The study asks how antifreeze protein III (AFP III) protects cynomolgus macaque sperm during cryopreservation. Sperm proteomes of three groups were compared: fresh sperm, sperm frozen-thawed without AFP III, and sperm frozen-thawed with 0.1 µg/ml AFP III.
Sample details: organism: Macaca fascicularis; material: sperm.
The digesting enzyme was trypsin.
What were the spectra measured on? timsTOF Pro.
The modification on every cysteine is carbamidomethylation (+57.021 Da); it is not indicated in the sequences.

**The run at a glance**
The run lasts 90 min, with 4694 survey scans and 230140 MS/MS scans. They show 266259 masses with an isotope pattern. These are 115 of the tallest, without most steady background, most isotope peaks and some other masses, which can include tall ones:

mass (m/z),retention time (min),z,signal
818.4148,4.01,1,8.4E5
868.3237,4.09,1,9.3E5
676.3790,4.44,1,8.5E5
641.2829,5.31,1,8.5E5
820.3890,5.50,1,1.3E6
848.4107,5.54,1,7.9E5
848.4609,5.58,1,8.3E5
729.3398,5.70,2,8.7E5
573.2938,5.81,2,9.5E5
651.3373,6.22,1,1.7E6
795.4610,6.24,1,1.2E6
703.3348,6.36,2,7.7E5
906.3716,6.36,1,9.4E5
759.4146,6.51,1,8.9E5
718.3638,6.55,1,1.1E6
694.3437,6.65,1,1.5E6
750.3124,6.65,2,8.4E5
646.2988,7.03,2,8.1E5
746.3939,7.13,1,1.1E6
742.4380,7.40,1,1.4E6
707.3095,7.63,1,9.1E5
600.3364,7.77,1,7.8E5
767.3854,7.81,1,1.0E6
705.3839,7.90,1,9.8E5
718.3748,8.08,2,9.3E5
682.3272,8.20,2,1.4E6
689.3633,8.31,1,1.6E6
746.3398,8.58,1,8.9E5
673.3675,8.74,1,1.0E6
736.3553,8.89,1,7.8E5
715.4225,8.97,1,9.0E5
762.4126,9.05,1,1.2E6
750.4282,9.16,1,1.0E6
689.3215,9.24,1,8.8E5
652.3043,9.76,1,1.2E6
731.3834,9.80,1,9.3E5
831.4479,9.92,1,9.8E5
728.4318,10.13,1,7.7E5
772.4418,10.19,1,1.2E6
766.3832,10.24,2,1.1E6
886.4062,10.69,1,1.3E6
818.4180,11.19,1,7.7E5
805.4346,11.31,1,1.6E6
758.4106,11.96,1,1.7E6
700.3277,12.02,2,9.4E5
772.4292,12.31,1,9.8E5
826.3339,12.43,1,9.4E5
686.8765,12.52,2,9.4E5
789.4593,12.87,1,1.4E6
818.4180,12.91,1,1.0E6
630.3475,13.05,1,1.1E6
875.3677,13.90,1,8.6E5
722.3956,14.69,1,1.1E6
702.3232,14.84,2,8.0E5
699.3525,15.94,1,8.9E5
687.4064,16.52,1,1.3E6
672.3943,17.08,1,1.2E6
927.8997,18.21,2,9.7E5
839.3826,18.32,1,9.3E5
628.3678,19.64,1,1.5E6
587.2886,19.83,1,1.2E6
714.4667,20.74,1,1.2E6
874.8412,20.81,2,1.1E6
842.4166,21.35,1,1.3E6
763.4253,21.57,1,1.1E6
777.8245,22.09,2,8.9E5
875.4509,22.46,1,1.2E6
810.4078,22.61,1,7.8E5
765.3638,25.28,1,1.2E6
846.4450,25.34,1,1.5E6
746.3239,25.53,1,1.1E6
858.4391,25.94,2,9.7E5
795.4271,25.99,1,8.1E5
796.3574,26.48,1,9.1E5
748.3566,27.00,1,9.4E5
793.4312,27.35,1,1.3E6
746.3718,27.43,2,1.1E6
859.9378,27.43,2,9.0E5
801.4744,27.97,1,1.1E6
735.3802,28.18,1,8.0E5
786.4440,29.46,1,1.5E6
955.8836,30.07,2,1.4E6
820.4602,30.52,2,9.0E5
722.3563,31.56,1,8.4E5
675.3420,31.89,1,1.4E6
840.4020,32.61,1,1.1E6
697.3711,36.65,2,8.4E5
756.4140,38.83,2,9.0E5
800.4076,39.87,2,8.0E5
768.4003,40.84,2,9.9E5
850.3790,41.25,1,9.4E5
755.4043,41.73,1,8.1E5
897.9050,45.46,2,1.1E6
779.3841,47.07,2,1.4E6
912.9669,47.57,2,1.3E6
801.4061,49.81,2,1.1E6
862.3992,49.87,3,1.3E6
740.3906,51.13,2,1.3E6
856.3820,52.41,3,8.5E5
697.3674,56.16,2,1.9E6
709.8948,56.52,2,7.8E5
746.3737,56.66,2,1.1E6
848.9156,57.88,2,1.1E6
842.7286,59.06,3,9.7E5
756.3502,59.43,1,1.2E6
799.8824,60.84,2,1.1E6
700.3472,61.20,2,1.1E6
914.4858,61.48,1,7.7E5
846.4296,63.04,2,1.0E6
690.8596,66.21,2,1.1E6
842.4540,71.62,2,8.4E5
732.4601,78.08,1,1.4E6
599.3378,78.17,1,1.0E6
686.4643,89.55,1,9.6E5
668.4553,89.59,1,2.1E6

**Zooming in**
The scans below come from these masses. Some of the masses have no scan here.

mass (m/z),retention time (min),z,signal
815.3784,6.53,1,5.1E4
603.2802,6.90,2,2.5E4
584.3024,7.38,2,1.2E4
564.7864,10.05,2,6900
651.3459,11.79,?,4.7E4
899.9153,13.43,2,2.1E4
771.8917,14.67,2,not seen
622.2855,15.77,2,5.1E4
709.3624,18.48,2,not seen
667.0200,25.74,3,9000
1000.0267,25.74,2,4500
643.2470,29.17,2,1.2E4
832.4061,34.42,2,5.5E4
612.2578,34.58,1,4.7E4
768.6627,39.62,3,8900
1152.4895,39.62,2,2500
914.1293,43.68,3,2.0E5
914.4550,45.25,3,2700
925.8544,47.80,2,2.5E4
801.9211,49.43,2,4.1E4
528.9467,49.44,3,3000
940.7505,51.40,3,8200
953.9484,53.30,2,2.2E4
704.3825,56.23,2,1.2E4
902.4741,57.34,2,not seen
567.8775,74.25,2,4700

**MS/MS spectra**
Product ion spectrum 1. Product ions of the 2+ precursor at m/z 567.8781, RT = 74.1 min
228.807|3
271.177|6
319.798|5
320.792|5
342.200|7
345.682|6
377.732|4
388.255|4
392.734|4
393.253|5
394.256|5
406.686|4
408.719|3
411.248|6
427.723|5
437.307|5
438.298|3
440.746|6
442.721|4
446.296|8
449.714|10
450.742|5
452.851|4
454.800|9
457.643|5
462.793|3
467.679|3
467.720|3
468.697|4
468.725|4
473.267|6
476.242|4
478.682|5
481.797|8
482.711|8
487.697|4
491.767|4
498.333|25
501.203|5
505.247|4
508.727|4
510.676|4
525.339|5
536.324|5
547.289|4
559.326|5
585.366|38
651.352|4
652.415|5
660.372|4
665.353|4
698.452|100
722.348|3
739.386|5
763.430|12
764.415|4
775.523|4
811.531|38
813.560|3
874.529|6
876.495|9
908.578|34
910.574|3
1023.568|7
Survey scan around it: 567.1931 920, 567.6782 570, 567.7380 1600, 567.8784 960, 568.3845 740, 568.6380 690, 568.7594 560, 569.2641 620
What each peak is:
y2-NH3: 271.177
b4: 437.307
y8^2+: 454.800
y4: 498.333
y5: 585.366
y6: 698.452
y7: 811.531
y8: 908.578
ID: ILPLLSPLLR (good)

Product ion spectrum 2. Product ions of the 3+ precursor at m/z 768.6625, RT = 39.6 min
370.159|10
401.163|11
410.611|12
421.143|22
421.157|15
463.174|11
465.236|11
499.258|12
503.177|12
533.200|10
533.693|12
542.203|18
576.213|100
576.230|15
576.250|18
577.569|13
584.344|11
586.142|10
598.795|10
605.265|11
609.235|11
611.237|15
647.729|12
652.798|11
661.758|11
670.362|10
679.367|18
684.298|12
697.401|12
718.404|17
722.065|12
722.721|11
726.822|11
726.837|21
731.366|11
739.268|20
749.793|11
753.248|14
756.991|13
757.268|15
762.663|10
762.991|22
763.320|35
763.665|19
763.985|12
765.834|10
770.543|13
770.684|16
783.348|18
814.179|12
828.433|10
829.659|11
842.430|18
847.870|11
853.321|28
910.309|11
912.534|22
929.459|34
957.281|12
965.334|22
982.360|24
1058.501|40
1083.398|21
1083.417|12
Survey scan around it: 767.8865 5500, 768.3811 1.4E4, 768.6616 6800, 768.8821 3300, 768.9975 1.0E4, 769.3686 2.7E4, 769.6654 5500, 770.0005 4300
What each peak is:
b8^2+: 465.236
y8-H2O^2+: 533.200
y8-NH3^2+: 533.693
y8^2+: 542.203
y4: 576.213
b11-H2O^2+: 652.798
y5: 739.268
precursor-H2O^3+: 762.663
precursor-NH3^3+: 762.991
precursor-NH3^3+ isotope: 763.320
b13^2+: 783.348
b7: 842.430
y6: 853.321
b8: 929.459
y7-NH3: 965.334
y7: 982.360
b9: 1058.501
y8: 1083.417
ID: TEKPCLLSEYTENYPCYH (good)

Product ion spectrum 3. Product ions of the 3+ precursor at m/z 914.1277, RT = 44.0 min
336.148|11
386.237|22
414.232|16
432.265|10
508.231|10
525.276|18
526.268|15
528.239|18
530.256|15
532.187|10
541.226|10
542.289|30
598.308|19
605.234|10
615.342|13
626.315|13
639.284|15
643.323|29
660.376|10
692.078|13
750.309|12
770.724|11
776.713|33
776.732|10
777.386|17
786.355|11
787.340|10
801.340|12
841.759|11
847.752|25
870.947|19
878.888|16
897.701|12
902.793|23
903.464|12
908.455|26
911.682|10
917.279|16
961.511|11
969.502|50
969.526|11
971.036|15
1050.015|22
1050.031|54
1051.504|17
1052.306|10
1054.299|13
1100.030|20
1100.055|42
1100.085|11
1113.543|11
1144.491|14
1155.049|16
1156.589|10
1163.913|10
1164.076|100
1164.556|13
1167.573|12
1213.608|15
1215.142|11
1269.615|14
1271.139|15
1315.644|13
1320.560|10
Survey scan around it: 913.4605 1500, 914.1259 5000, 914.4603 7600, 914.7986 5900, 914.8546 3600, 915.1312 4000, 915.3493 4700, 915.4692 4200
What each peak is:
y7^2+: 386.237
b4: 414.232
b5: 542.289
b6-NH3: 626.315
b7-NH3: 786.355
precursor-NH3^3+: 908.455
y18^2+: 969.526
y20^2+: 1100.055
b10: 1144.491
y21^2+: 1164.076
y22^2+: 1213.608
ID: ISNVQTCPDESSSTLRPPTTLPALR (good)

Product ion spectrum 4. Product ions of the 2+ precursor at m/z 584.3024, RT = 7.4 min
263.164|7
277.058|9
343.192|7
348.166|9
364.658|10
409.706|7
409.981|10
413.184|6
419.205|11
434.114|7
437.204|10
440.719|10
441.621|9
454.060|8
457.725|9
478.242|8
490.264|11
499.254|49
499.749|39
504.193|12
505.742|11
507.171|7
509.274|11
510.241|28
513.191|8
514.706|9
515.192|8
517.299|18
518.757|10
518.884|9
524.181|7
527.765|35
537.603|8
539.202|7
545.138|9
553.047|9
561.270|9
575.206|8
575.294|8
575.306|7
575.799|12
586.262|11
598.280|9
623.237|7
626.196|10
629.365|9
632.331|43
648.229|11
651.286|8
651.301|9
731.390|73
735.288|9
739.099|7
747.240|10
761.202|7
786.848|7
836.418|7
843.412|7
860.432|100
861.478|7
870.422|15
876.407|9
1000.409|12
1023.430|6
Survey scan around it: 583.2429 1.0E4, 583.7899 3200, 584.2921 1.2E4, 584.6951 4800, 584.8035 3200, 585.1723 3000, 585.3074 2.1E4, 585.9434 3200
What each peak is:
int. GSVV: 343.192
b4-H2O: 419.205
b4: 437.204
y9^2+: 499.254
y5: 517.299
y10-H2O^2+: 518.757
y10^2+: 527.765
precursor-H2O^2+: 575.306
precursor-NH3^2+: 575.799
y6: 632.331
b6: 651.301
y7: 731.390
y8-NH3: 843.412
y8: 860.432
b9-H2O: 876.407
ID: IGHEVDGSVVR (firm)

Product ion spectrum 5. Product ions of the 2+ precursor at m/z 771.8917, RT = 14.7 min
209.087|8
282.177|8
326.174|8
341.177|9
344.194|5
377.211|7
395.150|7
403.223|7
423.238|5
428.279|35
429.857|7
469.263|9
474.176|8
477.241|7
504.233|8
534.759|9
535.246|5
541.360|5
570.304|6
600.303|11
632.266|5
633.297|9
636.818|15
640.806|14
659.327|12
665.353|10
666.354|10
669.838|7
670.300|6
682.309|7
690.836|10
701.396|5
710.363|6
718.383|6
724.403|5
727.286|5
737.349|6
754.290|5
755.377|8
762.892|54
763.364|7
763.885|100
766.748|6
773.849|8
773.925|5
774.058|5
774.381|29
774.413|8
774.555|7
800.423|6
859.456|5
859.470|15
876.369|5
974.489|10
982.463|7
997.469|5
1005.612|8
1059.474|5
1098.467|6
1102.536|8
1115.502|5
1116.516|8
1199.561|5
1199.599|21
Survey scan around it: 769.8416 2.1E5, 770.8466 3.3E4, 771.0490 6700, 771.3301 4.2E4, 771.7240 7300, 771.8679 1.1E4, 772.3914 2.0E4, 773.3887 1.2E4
What each peak is:
int. LPA: 282.177
b3-H2O: 326.174
b3: 344.194
b4-H2O: 423.238
y4: 428.279
y5: 541.360
y11^2+: 600.303
b12-H2O^2+: 633.297
y6: 701.396
b7-H2O: 737.349
b7: 755.377
precursor-H2O^2+: 762.892
y8: 859.470
y9: 974.489
b10-NH3: 1098.467
y10: 1102.536
b10: 1115.502
y11: 1199.599
ID: QSKPQDASCLPALK (firm)

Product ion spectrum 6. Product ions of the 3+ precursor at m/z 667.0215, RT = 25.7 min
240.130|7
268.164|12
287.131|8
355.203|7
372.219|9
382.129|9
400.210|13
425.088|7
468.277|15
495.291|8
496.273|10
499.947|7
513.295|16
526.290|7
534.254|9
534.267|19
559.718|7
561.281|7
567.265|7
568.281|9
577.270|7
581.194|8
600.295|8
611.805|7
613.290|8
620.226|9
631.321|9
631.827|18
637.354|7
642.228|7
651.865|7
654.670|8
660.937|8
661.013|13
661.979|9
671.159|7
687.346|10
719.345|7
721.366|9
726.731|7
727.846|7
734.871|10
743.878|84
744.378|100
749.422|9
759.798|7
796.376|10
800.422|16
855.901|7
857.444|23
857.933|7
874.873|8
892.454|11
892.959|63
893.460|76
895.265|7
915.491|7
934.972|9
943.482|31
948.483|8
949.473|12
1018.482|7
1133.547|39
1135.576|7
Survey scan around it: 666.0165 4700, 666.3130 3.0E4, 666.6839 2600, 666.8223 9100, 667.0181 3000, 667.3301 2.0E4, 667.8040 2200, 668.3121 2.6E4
What each peak is:
b3-H2O: 268.164
int. TAN: 287.131
a4: 372.219
b4: 400.210
b5-H2O: 495.291
b5-NH3: 496.273
b5: 513.295
y5: 534.267
y13^2+: 631.321
precursor-H2O^3+: 661.013
b7-NH3: 721.366
y15-H2O^2+: 734.871
y15^2+: 743.878
y15^2+ isotope: 744.378
y16^2+: 800.422
y17^2+: 857.444
y9: 892.454
y18^2+: 892.959
y18^2+ isotope: 893.460
y19-NH3^2+: 934.972
y19^2+: 943.482
y10: 949.473
y11-H2O: 1018.482
y12: 1133.547
ID: ITANLPQKPSGGTSICGGLK (firm)

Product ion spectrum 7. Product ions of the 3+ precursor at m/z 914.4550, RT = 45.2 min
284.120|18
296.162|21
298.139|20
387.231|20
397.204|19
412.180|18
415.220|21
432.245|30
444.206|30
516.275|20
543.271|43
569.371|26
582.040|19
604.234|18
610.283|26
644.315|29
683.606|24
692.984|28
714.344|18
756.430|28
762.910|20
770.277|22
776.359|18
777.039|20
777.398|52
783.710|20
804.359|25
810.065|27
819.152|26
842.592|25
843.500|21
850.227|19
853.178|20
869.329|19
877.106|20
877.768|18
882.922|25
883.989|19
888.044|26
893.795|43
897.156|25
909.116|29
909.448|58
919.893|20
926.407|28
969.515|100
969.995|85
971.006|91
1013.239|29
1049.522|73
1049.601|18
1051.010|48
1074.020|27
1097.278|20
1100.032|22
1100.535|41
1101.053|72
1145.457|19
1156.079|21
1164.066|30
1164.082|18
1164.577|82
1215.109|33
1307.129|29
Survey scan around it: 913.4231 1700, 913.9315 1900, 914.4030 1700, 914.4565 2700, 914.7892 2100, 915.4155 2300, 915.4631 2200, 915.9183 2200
Compared with scan 3, this peptide measures about 0.98 Da heavier. Recurring here: scan 3's y18^2+, y20^2+ and y21^2+. Shifted by that mass: that scan's b4 to 415.220, b5 to 543.271, b10 to 1145.457.
What each peak is:
b3-H2O: 298.139
b4-H2O: 397.204
b4: 415.220
b5: 543.271
y5: 569.371
b6: 644.315
a7: 776.359
b7: 804.359
y18^2+: 969.515
y19^2+: 1049.522
y20^2+: 1100.032
y20^2+ isotope: 1100.535
b10: 1145.457
y21^2+: 1164.082
ID: ISN(deam)VQTCPDESSSTLRPPTTLPALR (good)

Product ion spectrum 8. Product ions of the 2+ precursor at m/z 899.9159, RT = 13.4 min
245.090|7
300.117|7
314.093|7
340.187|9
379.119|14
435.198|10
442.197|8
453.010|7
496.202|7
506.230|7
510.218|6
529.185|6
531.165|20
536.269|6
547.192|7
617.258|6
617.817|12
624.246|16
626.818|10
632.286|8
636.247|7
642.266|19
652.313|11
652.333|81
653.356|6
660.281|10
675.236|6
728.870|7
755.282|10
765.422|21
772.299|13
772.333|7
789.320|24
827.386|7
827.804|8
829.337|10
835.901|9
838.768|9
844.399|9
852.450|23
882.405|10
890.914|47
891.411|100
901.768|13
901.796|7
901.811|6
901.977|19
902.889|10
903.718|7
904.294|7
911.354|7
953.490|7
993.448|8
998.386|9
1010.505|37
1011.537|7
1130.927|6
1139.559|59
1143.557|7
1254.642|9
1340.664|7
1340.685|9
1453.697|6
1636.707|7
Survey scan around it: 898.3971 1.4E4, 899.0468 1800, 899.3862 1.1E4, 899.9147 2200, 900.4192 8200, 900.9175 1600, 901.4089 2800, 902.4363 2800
What each peak is:
int. PEHA: 435.198
int. PEHAA: 506.230
b5-H2O: 529.185
b5: 547.192
y12-H2O^2+: 617.817
y12^2+: 626.818
a6: 632.286
b6-H2O: 642.266
y6: 652.333
b6: 660.281
y7: 765.422
b7-NH3: 772.299
b7: 789.320
b8-NH3: 829.337
y8: 852.450
precursor-H2O^2+: 890.914
precursor-NH3^2+: 891.411
y9: 953.490
y10: 1010.505
y11: 1139.559
y14: 1453.697
ID: ESENSIEGTSLPEHAAK (good)

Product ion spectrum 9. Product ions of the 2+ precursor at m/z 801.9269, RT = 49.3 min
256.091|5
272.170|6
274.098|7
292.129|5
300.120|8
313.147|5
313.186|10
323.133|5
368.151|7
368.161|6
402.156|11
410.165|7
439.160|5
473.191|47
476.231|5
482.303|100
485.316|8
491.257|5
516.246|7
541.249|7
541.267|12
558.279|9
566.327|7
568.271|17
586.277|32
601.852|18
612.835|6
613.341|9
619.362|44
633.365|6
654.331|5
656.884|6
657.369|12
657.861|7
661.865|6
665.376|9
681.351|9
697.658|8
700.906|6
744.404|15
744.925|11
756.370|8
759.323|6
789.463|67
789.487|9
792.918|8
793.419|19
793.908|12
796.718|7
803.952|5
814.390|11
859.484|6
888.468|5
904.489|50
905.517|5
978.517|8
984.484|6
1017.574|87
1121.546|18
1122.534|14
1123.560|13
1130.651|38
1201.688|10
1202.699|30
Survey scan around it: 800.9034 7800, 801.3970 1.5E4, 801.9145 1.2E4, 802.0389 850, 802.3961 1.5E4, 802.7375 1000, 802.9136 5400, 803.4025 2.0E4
What each peak is:
b3-H2O: 256.091
y2: 272.170
b3: 274.098
int. QAL: 313.186
b4: 402.156
b5: 473.191
y4: 482.303
a6: 558.279
b6-H2O: 568.271
b6: 586.277
y5: 619.362
y12^2+: 665.376
b7-H2O: 681.351
y13^2+: 700.906
y14^2+: 744.404
y7: 789.463
precursor-H2O^2+: 792.918
precursor-NH3^2+: 793.419
b8: 814.390
y8: 904.489
b10: 984.484
y9: 1017.574
b11: 1121.546
y10: 1130.651
y11: 1201.688
ID: DSAQALLDGLHPLPR (firm)

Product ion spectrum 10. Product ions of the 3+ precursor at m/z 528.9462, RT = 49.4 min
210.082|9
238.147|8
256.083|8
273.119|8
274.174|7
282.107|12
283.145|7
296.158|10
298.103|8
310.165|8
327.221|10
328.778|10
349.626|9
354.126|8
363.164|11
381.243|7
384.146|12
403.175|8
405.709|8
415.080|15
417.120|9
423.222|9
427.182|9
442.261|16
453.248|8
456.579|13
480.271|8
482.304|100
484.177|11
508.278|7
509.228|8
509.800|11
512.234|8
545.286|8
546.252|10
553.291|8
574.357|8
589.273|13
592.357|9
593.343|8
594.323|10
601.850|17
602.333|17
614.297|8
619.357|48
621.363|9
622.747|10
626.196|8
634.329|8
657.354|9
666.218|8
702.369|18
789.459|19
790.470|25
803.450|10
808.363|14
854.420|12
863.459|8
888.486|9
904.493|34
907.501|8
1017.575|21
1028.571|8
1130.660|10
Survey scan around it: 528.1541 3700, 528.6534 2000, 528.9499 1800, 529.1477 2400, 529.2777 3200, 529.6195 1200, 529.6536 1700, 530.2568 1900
What each peak is:
b4: 384.146
y4: 482.304
y11-H2O^2+: 592.357
y5-NH3: 602.333
y5: 619.357
y7: 789.459
y8: 904.493
y9: 1017.575
y10: 1130.660
ID: DS(-h2o)AQALLDGLHPLPR (tentative); D(-h2o)SAQALLDGLHPLPR (tentative)
The peaks do not settle the modification site.

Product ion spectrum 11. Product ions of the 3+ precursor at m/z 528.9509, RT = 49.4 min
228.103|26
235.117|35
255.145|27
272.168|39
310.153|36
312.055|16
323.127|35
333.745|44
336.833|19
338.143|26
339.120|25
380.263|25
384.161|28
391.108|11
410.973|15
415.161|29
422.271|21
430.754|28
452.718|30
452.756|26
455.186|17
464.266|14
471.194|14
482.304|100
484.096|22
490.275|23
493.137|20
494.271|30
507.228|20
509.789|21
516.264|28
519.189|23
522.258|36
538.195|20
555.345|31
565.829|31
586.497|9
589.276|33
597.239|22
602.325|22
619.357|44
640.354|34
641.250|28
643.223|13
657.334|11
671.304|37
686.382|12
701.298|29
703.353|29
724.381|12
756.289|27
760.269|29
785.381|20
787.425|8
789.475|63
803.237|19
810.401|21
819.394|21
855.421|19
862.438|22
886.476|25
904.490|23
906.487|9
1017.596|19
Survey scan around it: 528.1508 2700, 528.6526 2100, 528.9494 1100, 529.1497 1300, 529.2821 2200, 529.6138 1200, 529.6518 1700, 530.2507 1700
What each peak is:
y2-NH3: 255.145
y2: 272.168
y8^2+: 452.756
b5: 455.186
y4: 482.304
y10^2+: 565.829
y5-NH3: 602.325
y5: 619.357
b13^2+: 657.334
y7: 789.475
y8-H2O: 886.476
y8: 904.490
y9: 1017.596
ID: DS(-h2o)AQALLDGLHPLPR (tentative); D(-h2o)SAQALLDGLHPLPR (tentative)
The peaks do not settle the modification site.

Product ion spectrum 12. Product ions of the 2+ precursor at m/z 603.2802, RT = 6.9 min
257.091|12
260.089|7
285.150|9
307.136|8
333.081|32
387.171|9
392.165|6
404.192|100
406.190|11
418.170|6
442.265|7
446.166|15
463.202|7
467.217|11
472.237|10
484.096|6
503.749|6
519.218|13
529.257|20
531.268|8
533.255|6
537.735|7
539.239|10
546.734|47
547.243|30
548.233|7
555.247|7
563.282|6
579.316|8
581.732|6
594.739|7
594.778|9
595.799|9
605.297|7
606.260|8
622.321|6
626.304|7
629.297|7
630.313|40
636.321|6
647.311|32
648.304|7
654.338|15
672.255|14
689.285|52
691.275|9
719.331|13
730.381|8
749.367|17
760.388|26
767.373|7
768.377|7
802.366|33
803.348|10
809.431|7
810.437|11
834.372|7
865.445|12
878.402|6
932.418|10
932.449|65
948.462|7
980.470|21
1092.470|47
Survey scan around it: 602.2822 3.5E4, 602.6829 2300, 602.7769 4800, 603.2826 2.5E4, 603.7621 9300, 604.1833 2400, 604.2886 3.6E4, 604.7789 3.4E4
What each peak is:
int. CGD: 333.081
y3: 404.192
a4: 418.170
b4: 446.166
int. DLKD: 472.237
y4: 519.218
y9-H2O^2+: 537.735
y9^2+: 546.734
y5-H2O: 629.297
y5: 647.311
y6: 760.388
b7: 802.366
y8: 932.449
y9: 1092.470
ID: ICGDLKDPCK (firm)

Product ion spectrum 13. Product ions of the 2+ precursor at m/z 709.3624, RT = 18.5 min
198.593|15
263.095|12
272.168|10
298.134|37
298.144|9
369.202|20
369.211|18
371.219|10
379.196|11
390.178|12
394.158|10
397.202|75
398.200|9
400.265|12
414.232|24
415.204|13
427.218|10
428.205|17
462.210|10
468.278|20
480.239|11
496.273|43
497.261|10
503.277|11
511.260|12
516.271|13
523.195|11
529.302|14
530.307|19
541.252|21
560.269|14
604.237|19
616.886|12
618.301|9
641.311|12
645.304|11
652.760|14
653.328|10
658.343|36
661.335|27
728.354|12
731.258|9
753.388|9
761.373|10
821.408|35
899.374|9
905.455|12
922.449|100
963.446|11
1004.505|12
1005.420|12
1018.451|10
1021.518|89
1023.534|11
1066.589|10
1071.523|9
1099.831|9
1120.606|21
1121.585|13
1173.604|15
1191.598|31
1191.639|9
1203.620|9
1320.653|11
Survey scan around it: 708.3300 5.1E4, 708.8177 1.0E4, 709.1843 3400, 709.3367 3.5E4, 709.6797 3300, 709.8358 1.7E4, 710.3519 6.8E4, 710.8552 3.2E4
What each peak is:
y2: 272.168
b3: 298.144
a4: 369.211
b4-H2O: 379.196
int. TYE: 394.158
b4: 397.202
y3: 400.265
a5: 468.278
b5: 496.273
y8^2+: 511.260
int. TYEE: 523.195
y4: 529.302
y5-NH3: 641.311
y5: 658.343
y6: 821.408
y7: 922.449
y8-NH3: 1004.505
b9: 1018.451
y8: 1021.518
y9: 1120.606
y10-H2O: 1173.604
y10: 1191.639
y11: 1320.653
ID: PEAVVTYEEKPR (firm)

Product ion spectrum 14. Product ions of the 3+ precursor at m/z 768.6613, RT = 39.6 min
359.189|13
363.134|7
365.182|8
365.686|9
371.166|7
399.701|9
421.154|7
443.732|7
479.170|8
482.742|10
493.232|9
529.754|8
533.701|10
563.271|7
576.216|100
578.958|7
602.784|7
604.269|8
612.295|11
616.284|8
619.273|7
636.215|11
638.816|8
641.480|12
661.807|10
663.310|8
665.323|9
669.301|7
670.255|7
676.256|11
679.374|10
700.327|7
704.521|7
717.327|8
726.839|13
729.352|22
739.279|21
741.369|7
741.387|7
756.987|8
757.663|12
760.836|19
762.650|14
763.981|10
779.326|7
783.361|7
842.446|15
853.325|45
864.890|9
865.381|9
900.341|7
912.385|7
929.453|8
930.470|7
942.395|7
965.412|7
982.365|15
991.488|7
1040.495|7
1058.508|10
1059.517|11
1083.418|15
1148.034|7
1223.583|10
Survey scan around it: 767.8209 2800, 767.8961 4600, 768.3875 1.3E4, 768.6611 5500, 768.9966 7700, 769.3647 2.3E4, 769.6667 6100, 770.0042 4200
Same precursor as scan 2 and at about the same time. Shared peaks include scan 2's b8, b9, b13^2+, y4, y5, y6, y7 and y8.
What each peak is:
b3: 359.189
b6^2+: 365.182
int. YPC: 421.154
y3: 479.170
b9^2+: 529.754
y8-NH3^2+: 533.701
y4: 576.216
b10-NH3^2+: 602.784
b5: 616.284
b11^2+: 661.807
int. PCLLSE: 700.327
b12-H2O^2+: 717.327
b6: 729.352
y5: 739.279
precursor-H2O^3+: 762.650
y12-H2O^2+: 779.326
b13^2+: 783.361
b7: 842.446
y6: 853.325
b14^2+: 864.890
b8: 929.453
y7: 982.365
b9-H2O: 1040.495
b9: 1058.508
b9 isotope: 1059.517
y8: 1083.418
ID: TEKPCLLSEYTENYPCYH (firm)

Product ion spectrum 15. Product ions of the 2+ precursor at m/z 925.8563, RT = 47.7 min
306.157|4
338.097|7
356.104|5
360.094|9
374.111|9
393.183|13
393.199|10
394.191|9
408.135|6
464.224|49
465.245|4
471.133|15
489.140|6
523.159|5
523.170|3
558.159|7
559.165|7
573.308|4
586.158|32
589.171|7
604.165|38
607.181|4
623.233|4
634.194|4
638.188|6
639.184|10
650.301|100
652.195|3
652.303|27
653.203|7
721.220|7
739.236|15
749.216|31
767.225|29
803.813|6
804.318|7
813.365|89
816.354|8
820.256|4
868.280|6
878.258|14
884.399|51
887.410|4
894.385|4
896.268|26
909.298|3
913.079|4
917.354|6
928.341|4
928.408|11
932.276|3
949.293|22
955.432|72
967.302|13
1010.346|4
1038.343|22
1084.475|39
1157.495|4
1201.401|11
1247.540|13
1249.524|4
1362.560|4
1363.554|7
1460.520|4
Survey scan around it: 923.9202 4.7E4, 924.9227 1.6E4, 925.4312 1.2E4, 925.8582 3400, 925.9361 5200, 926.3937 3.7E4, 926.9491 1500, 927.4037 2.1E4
What each peak is:
y2: 306.157
b3-H2O: 356.104
b3: 374.111
y3: 393.183
int. DYE: 408.135
y4: 464.224
b4-H2O: 471.133
b4: 489.140
int. EDDY: 523.159
b5-H2O: 586.158
b5: 604.165
y5: 650.301
a6: 739.236
b6-H2O: 749.216
b6: 767.225
y13^2+: 803.813
y13^2+ isotope: 804.318
y6: 813.365
b7-H2O: 878.258
y7: 884.399
b7: 896.268
b8-H2O: 949.293
y8: 955.432
b8: 967.302
a9: 1010.346
b9: 1038.343
y9: 1084.475
b10: 1201.401
y10: 1247.540
y11: 1362.560
ID: EDEDDYEAAYWASMR (firm)

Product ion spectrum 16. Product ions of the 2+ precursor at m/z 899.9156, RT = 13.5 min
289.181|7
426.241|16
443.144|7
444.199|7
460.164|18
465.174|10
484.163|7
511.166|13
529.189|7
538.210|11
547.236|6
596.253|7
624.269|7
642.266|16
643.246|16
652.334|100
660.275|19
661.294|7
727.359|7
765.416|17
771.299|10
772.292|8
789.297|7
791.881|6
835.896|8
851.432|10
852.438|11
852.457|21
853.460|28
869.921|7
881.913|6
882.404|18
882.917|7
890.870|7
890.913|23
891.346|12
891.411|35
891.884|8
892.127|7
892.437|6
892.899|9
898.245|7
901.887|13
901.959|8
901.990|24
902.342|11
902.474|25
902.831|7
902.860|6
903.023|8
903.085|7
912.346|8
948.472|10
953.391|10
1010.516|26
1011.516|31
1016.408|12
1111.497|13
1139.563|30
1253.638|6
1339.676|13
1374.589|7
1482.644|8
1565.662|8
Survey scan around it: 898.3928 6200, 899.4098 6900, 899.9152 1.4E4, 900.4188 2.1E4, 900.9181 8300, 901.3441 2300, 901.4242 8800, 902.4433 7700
Same precursor as scan 8 and at about the same time. Shared peaks include that scan's b6, y6, y7, y8, y10 and y11.
What each peak is:
y3: 289.181
y4: 426.241
b4: 460.164
b5-H2O: 529.189
b6-H2O: 642.266
b6-NH3: 643.246
y6: 652.334
b6: 660.275
y14^2+: 727.359
y7: 765.416
b7-H2O: 771.299
b7-NH3: 772.292
y15^2+: 791.881
y8: 852.457
precursor-H2O^2+: 890.913
precursor-NH3^2+: 891.411
y10: 1010.516
y10 isotope: 1011.516
b10-H2O: 1016.408
y11: 1139.563
y13: 1339.676
ID: ESENSIEGTSLPEHAAK (firm)

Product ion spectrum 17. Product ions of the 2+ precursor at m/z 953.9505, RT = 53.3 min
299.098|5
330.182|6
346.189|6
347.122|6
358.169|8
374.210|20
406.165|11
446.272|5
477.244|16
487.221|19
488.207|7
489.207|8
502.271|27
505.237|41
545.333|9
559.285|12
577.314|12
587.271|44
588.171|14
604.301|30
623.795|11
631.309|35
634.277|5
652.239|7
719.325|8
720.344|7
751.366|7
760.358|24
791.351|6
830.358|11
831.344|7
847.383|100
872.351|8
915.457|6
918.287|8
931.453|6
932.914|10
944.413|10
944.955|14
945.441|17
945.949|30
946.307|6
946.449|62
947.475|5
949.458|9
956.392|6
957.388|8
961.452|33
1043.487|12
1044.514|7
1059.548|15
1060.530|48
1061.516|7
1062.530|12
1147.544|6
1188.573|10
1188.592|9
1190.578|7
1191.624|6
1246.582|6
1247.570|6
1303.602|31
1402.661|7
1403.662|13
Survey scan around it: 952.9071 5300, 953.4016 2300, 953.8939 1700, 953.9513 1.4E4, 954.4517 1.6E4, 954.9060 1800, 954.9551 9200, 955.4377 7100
What each peak is:
int. GSNV: 358.169
y3: 374.210
b4: 406.165
b5-H2O: 487.221
b5-NH3: 488.207
y4: 502.271
b5: 505.237
b6-NH3: 587.271
b6: 604.301
y5: 631.309
b7: 719.325
y13^2+: 751.366
y6: 760.358
b8-H2O: 830.358
b8-NH3: 831.344
y7: 847.383
b9-NH3: 944.413
precursor-H2O^2+: 944.955
precursor-NH3^2+: 945.441
precursor-NH3^2+ isotope: 945.949
y8: 946.449
b9: 961.452
b10-NH3: 1043.487
y9: 1059.548
b10: 1060.530
b11: 1147.544
y10: 1188.592
y11: 1303.602
y12: 1402.661
y12 isotope: 1403.662
ID: FGSNVVDELVSEEQAQR (firm)

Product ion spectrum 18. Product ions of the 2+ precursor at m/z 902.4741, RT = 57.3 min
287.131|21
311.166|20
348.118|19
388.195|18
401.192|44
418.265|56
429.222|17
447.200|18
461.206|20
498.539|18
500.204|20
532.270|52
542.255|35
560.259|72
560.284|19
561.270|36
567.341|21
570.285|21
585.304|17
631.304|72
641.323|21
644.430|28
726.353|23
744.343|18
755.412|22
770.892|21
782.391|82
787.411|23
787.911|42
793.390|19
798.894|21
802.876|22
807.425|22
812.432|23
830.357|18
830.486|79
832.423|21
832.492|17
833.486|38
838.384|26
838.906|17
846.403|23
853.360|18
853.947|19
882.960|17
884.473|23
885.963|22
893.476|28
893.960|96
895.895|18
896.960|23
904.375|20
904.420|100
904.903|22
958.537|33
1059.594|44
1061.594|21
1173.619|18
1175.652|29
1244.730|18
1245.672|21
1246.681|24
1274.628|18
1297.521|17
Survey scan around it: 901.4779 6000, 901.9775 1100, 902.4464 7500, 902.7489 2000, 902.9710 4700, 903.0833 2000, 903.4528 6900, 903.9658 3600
What each peak is:
int. ANT: 287.131
int. MDT: 348.118
y4: 418.265
b4: 447.200
int. MDTL: 461.206
b5-H2O: 542.255
b5: 560.284
b6: 631.304
y6: 644.430
y15^2+: 787.411
y15^2+ isotope: 787.911
y8: 830.486
b8: 846.403
precursor-H2O^2+: 893.476
precursor-NH3^2+: 893.960
y9: 958.537
y10: 1059.594
y11: 1173.619
ID: VMDTLANTQGELLSIAK (firm)

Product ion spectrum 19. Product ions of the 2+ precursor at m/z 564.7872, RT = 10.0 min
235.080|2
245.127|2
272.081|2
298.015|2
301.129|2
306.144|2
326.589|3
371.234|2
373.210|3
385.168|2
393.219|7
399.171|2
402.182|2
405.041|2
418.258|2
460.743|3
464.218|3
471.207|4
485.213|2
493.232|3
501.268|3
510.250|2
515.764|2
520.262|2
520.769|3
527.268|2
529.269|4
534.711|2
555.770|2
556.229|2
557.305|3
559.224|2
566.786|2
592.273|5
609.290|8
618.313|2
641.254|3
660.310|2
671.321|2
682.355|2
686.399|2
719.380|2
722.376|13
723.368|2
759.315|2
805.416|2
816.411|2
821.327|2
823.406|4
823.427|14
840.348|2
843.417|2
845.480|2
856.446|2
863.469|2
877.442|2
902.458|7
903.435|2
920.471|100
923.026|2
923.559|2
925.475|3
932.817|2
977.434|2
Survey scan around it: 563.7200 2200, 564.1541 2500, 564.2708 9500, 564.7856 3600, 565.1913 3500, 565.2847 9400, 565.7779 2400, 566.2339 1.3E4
What each peak is:
y3: 393.219
y8^2+: 460.743
y9-H2O^2+: 520.262
y9^2+: 529.269
y5-NH3: 592.273
y5: 609.290
y6: 722.376
y7-H2O: 805.416
y7: 823.427
y8-H2O: 902.458
y8-NH3: 903.435
y8: 920.471
ID: AHPTLSEAFR (firm)

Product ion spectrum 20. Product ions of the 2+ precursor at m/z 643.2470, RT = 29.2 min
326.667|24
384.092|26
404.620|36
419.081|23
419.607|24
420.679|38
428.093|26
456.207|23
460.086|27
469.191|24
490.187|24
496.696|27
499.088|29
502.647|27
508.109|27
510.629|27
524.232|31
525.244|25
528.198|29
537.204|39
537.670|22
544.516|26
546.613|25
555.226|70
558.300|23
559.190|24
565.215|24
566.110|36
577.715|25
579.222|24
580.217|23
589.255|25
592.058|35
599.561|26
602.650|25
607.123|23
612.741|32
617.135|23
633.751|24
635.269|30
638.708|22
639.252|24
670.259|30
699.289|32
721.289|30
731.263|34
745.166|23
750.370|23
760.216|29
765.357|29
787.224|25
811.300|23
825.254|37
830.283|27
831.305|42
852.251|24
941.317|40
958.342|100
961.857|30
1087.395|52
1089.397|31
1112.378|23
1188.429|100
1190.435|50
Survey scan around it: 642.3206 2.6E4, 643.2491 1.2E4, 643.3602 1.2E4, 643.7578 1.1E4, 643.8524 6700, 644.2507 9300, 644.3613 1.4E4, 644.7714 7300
What each peak is:
b4: 456.207
y4: 555.226
y5: 670.259
b6: 731.263
y6: 830.283
y7-NH3: 941.317
y7: 958.342
y8: 1087.395
y9: 1188.429
ID: PTEQCDCGYR (firm)

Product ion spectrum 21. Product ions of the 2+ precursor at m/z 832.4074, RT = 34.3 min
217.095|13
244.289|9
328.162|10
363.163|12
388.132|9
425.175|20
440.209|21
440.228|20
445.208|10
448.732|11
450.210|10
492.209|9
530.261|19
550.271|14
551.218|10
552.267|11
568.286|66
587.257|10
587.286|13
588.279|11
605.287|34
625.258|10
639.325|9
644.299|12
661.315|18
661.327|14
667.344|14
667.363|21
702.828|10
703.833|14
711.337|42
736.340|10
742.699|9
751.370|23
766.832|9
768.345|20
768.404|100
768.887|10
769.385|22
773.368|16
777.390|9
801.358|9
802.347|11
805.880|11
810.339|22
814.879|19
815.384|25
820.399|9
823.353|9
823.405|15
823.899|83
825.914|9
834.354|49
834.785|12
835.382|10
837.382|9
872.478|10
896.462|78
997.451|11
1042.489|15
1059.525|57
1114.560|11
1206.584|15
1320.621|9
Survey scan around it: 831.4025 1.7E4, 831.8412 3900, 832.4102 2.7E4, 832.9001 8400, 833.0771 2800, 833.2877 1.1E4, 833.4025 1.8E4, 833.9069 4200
What each peak is:
int. TNF: 363.163
int. NFY: 425.175
b4-H2O: 440.209
y3: 440.228
y7^2+: 448.732
y8^2+: 530.261
y4: 568.286
b5-H2O: 587.286
b5: 605.287
y5: 667.363
y11-NH3^2+: 702.828
y11^2+: 711.337
b12-H2O^2+: 736.340
y6-NH3: 751.370
b6: 768.345
y6: 768.404
precursor-H2O^2+: 823.405
precursor-NH3^2+: 823.899
y7: 896.462
b8: 997.451
y8-NH3: 1042.489
y8: 1059.525
y9: 1206.584
y10: 1320.621
ID: ELTNFYQTVQQHR (firm)

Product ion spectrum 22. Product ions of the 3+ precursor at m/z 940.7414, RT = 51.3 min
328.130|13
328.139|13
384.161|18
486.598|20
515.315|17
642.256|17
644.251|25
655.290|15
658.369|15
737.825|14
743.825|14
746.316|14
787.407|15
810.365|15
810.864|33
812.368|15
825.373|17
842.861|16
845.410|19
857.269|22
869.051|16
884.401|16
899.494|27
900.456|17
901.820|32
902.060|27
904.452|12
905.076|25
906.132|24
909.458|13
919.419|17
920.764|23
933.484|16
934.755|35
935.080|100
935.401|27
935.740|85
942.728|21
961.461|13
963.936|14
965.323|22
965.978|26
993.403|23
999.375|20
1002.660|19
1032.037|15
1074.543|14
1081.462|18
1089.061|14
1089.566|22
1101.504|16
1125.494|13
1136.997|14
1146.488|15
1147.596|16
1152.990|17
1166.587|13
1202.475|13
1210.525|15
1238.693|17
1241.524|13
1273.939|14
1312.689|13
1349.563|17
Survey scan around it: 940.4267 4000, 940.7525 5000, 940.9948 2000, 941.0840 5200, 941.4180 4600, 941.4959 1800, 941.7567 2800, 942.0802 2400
What each peak is:
y5^2+: 328.139
b6-H2O: 642.256
y5: 655.290
b14^2+: 810.365
y15^2+: 842.861
y23^3+: 869.051
precursor-H2O^3+: 934.755
precursor-NH3^3+: 935.080
y17^2+: 963.936
y20^2+: 1146.488
y21^2+: 1210.525
ID: QSQGQMSFLEAQHFPTSSSSFSMDR (good)

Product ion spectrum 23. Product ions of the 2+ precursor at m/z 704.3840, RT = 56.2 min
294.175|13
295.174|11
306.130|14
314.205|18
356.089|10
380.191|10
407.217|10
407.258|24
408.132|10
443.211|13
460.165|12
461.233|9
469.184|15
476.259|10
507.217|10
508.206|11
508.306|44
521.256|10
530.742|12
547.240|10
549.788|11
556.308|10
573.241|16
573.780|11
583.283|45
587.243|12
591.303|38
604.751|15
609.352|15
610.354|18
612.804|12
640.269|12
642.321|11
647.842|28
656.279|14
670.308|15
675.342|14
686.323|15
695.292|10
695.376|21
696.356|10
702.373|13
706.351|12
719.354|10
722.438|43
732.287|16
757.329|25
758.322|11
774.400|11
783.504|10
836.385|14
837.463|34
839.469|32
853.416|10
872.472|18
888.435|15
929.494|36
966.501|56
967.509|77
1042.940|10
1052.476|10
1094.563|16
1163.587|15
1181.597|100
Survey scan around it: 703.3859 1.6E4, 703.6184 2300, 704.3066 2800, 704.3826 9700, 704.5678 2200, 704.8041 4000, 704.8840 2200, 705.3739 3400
What each peak is:
y2: 294.175
b3: 314.205
y3: 407.258
int. SQED: 460.165
y4: 508.306
y10^2+: 591.303
y5: 609.352
y11^2+: 647.842
b6: 686.323
precursor-H2O^2+: 695.376
y6: 722.438
y7: 837.463
y8: 966.501
y9: 1094.563
y10-H2O: 1163.587
y10: 1181.597
ID: ILSQEDITTIFK (firm)

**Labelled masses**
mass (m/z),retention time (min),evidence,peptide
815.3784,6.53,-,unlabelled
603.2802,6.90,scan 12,ICGDLKDPCK
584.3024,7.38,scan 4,IGHEVDGSVVR
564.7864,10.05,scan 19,AHPTLSEAFR
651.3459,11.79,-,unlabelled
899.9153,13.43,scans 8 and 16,ESENSIEGTSLPEHAAK
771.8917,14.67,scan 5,QSKPQDASCLPALK
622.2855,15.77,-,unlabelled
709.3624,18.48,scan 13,PEAVVTYEEKPR
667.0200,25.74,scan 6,ITANLPQKPSGGTSICGGLK
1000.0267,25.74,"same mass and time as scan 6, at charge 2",ITANLPQKPSGGTSICGGLK
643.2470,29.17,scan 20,PTEQCDCGYR
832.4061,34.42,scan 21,ELTNFYQTVQQHR
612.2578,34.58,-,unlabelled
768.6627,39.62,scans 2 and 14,TEKPCLLSEYTENYPCYH
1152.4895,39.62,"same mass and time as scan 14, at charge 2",TEKPCLLSEYTENYPCYH
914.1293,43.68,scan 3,ISNVQTCPDESSSTLRPPTTLPALR
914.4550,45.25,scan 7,ISN(deam)VQTCPDESSSTLRPPTTLPALR
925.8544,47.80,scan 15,EDEDDYEAAYWASMR
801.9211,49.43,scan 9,DSAQALLDGLHPLPR
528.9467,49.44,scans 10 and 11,DS(-h2o)AQALLDGLHPLPR (site uncertain)
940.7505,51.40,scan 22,QSQGQMSFLEAQHFPTSSSSFSMDR
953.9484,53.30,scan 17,FGSNVVDELVSEEQAQR
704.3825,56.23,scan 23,ILSQEDITTIFK
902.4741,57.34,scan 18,VMDTLANTQGELLSIAK
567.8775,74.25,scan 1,ILPLLSPLLR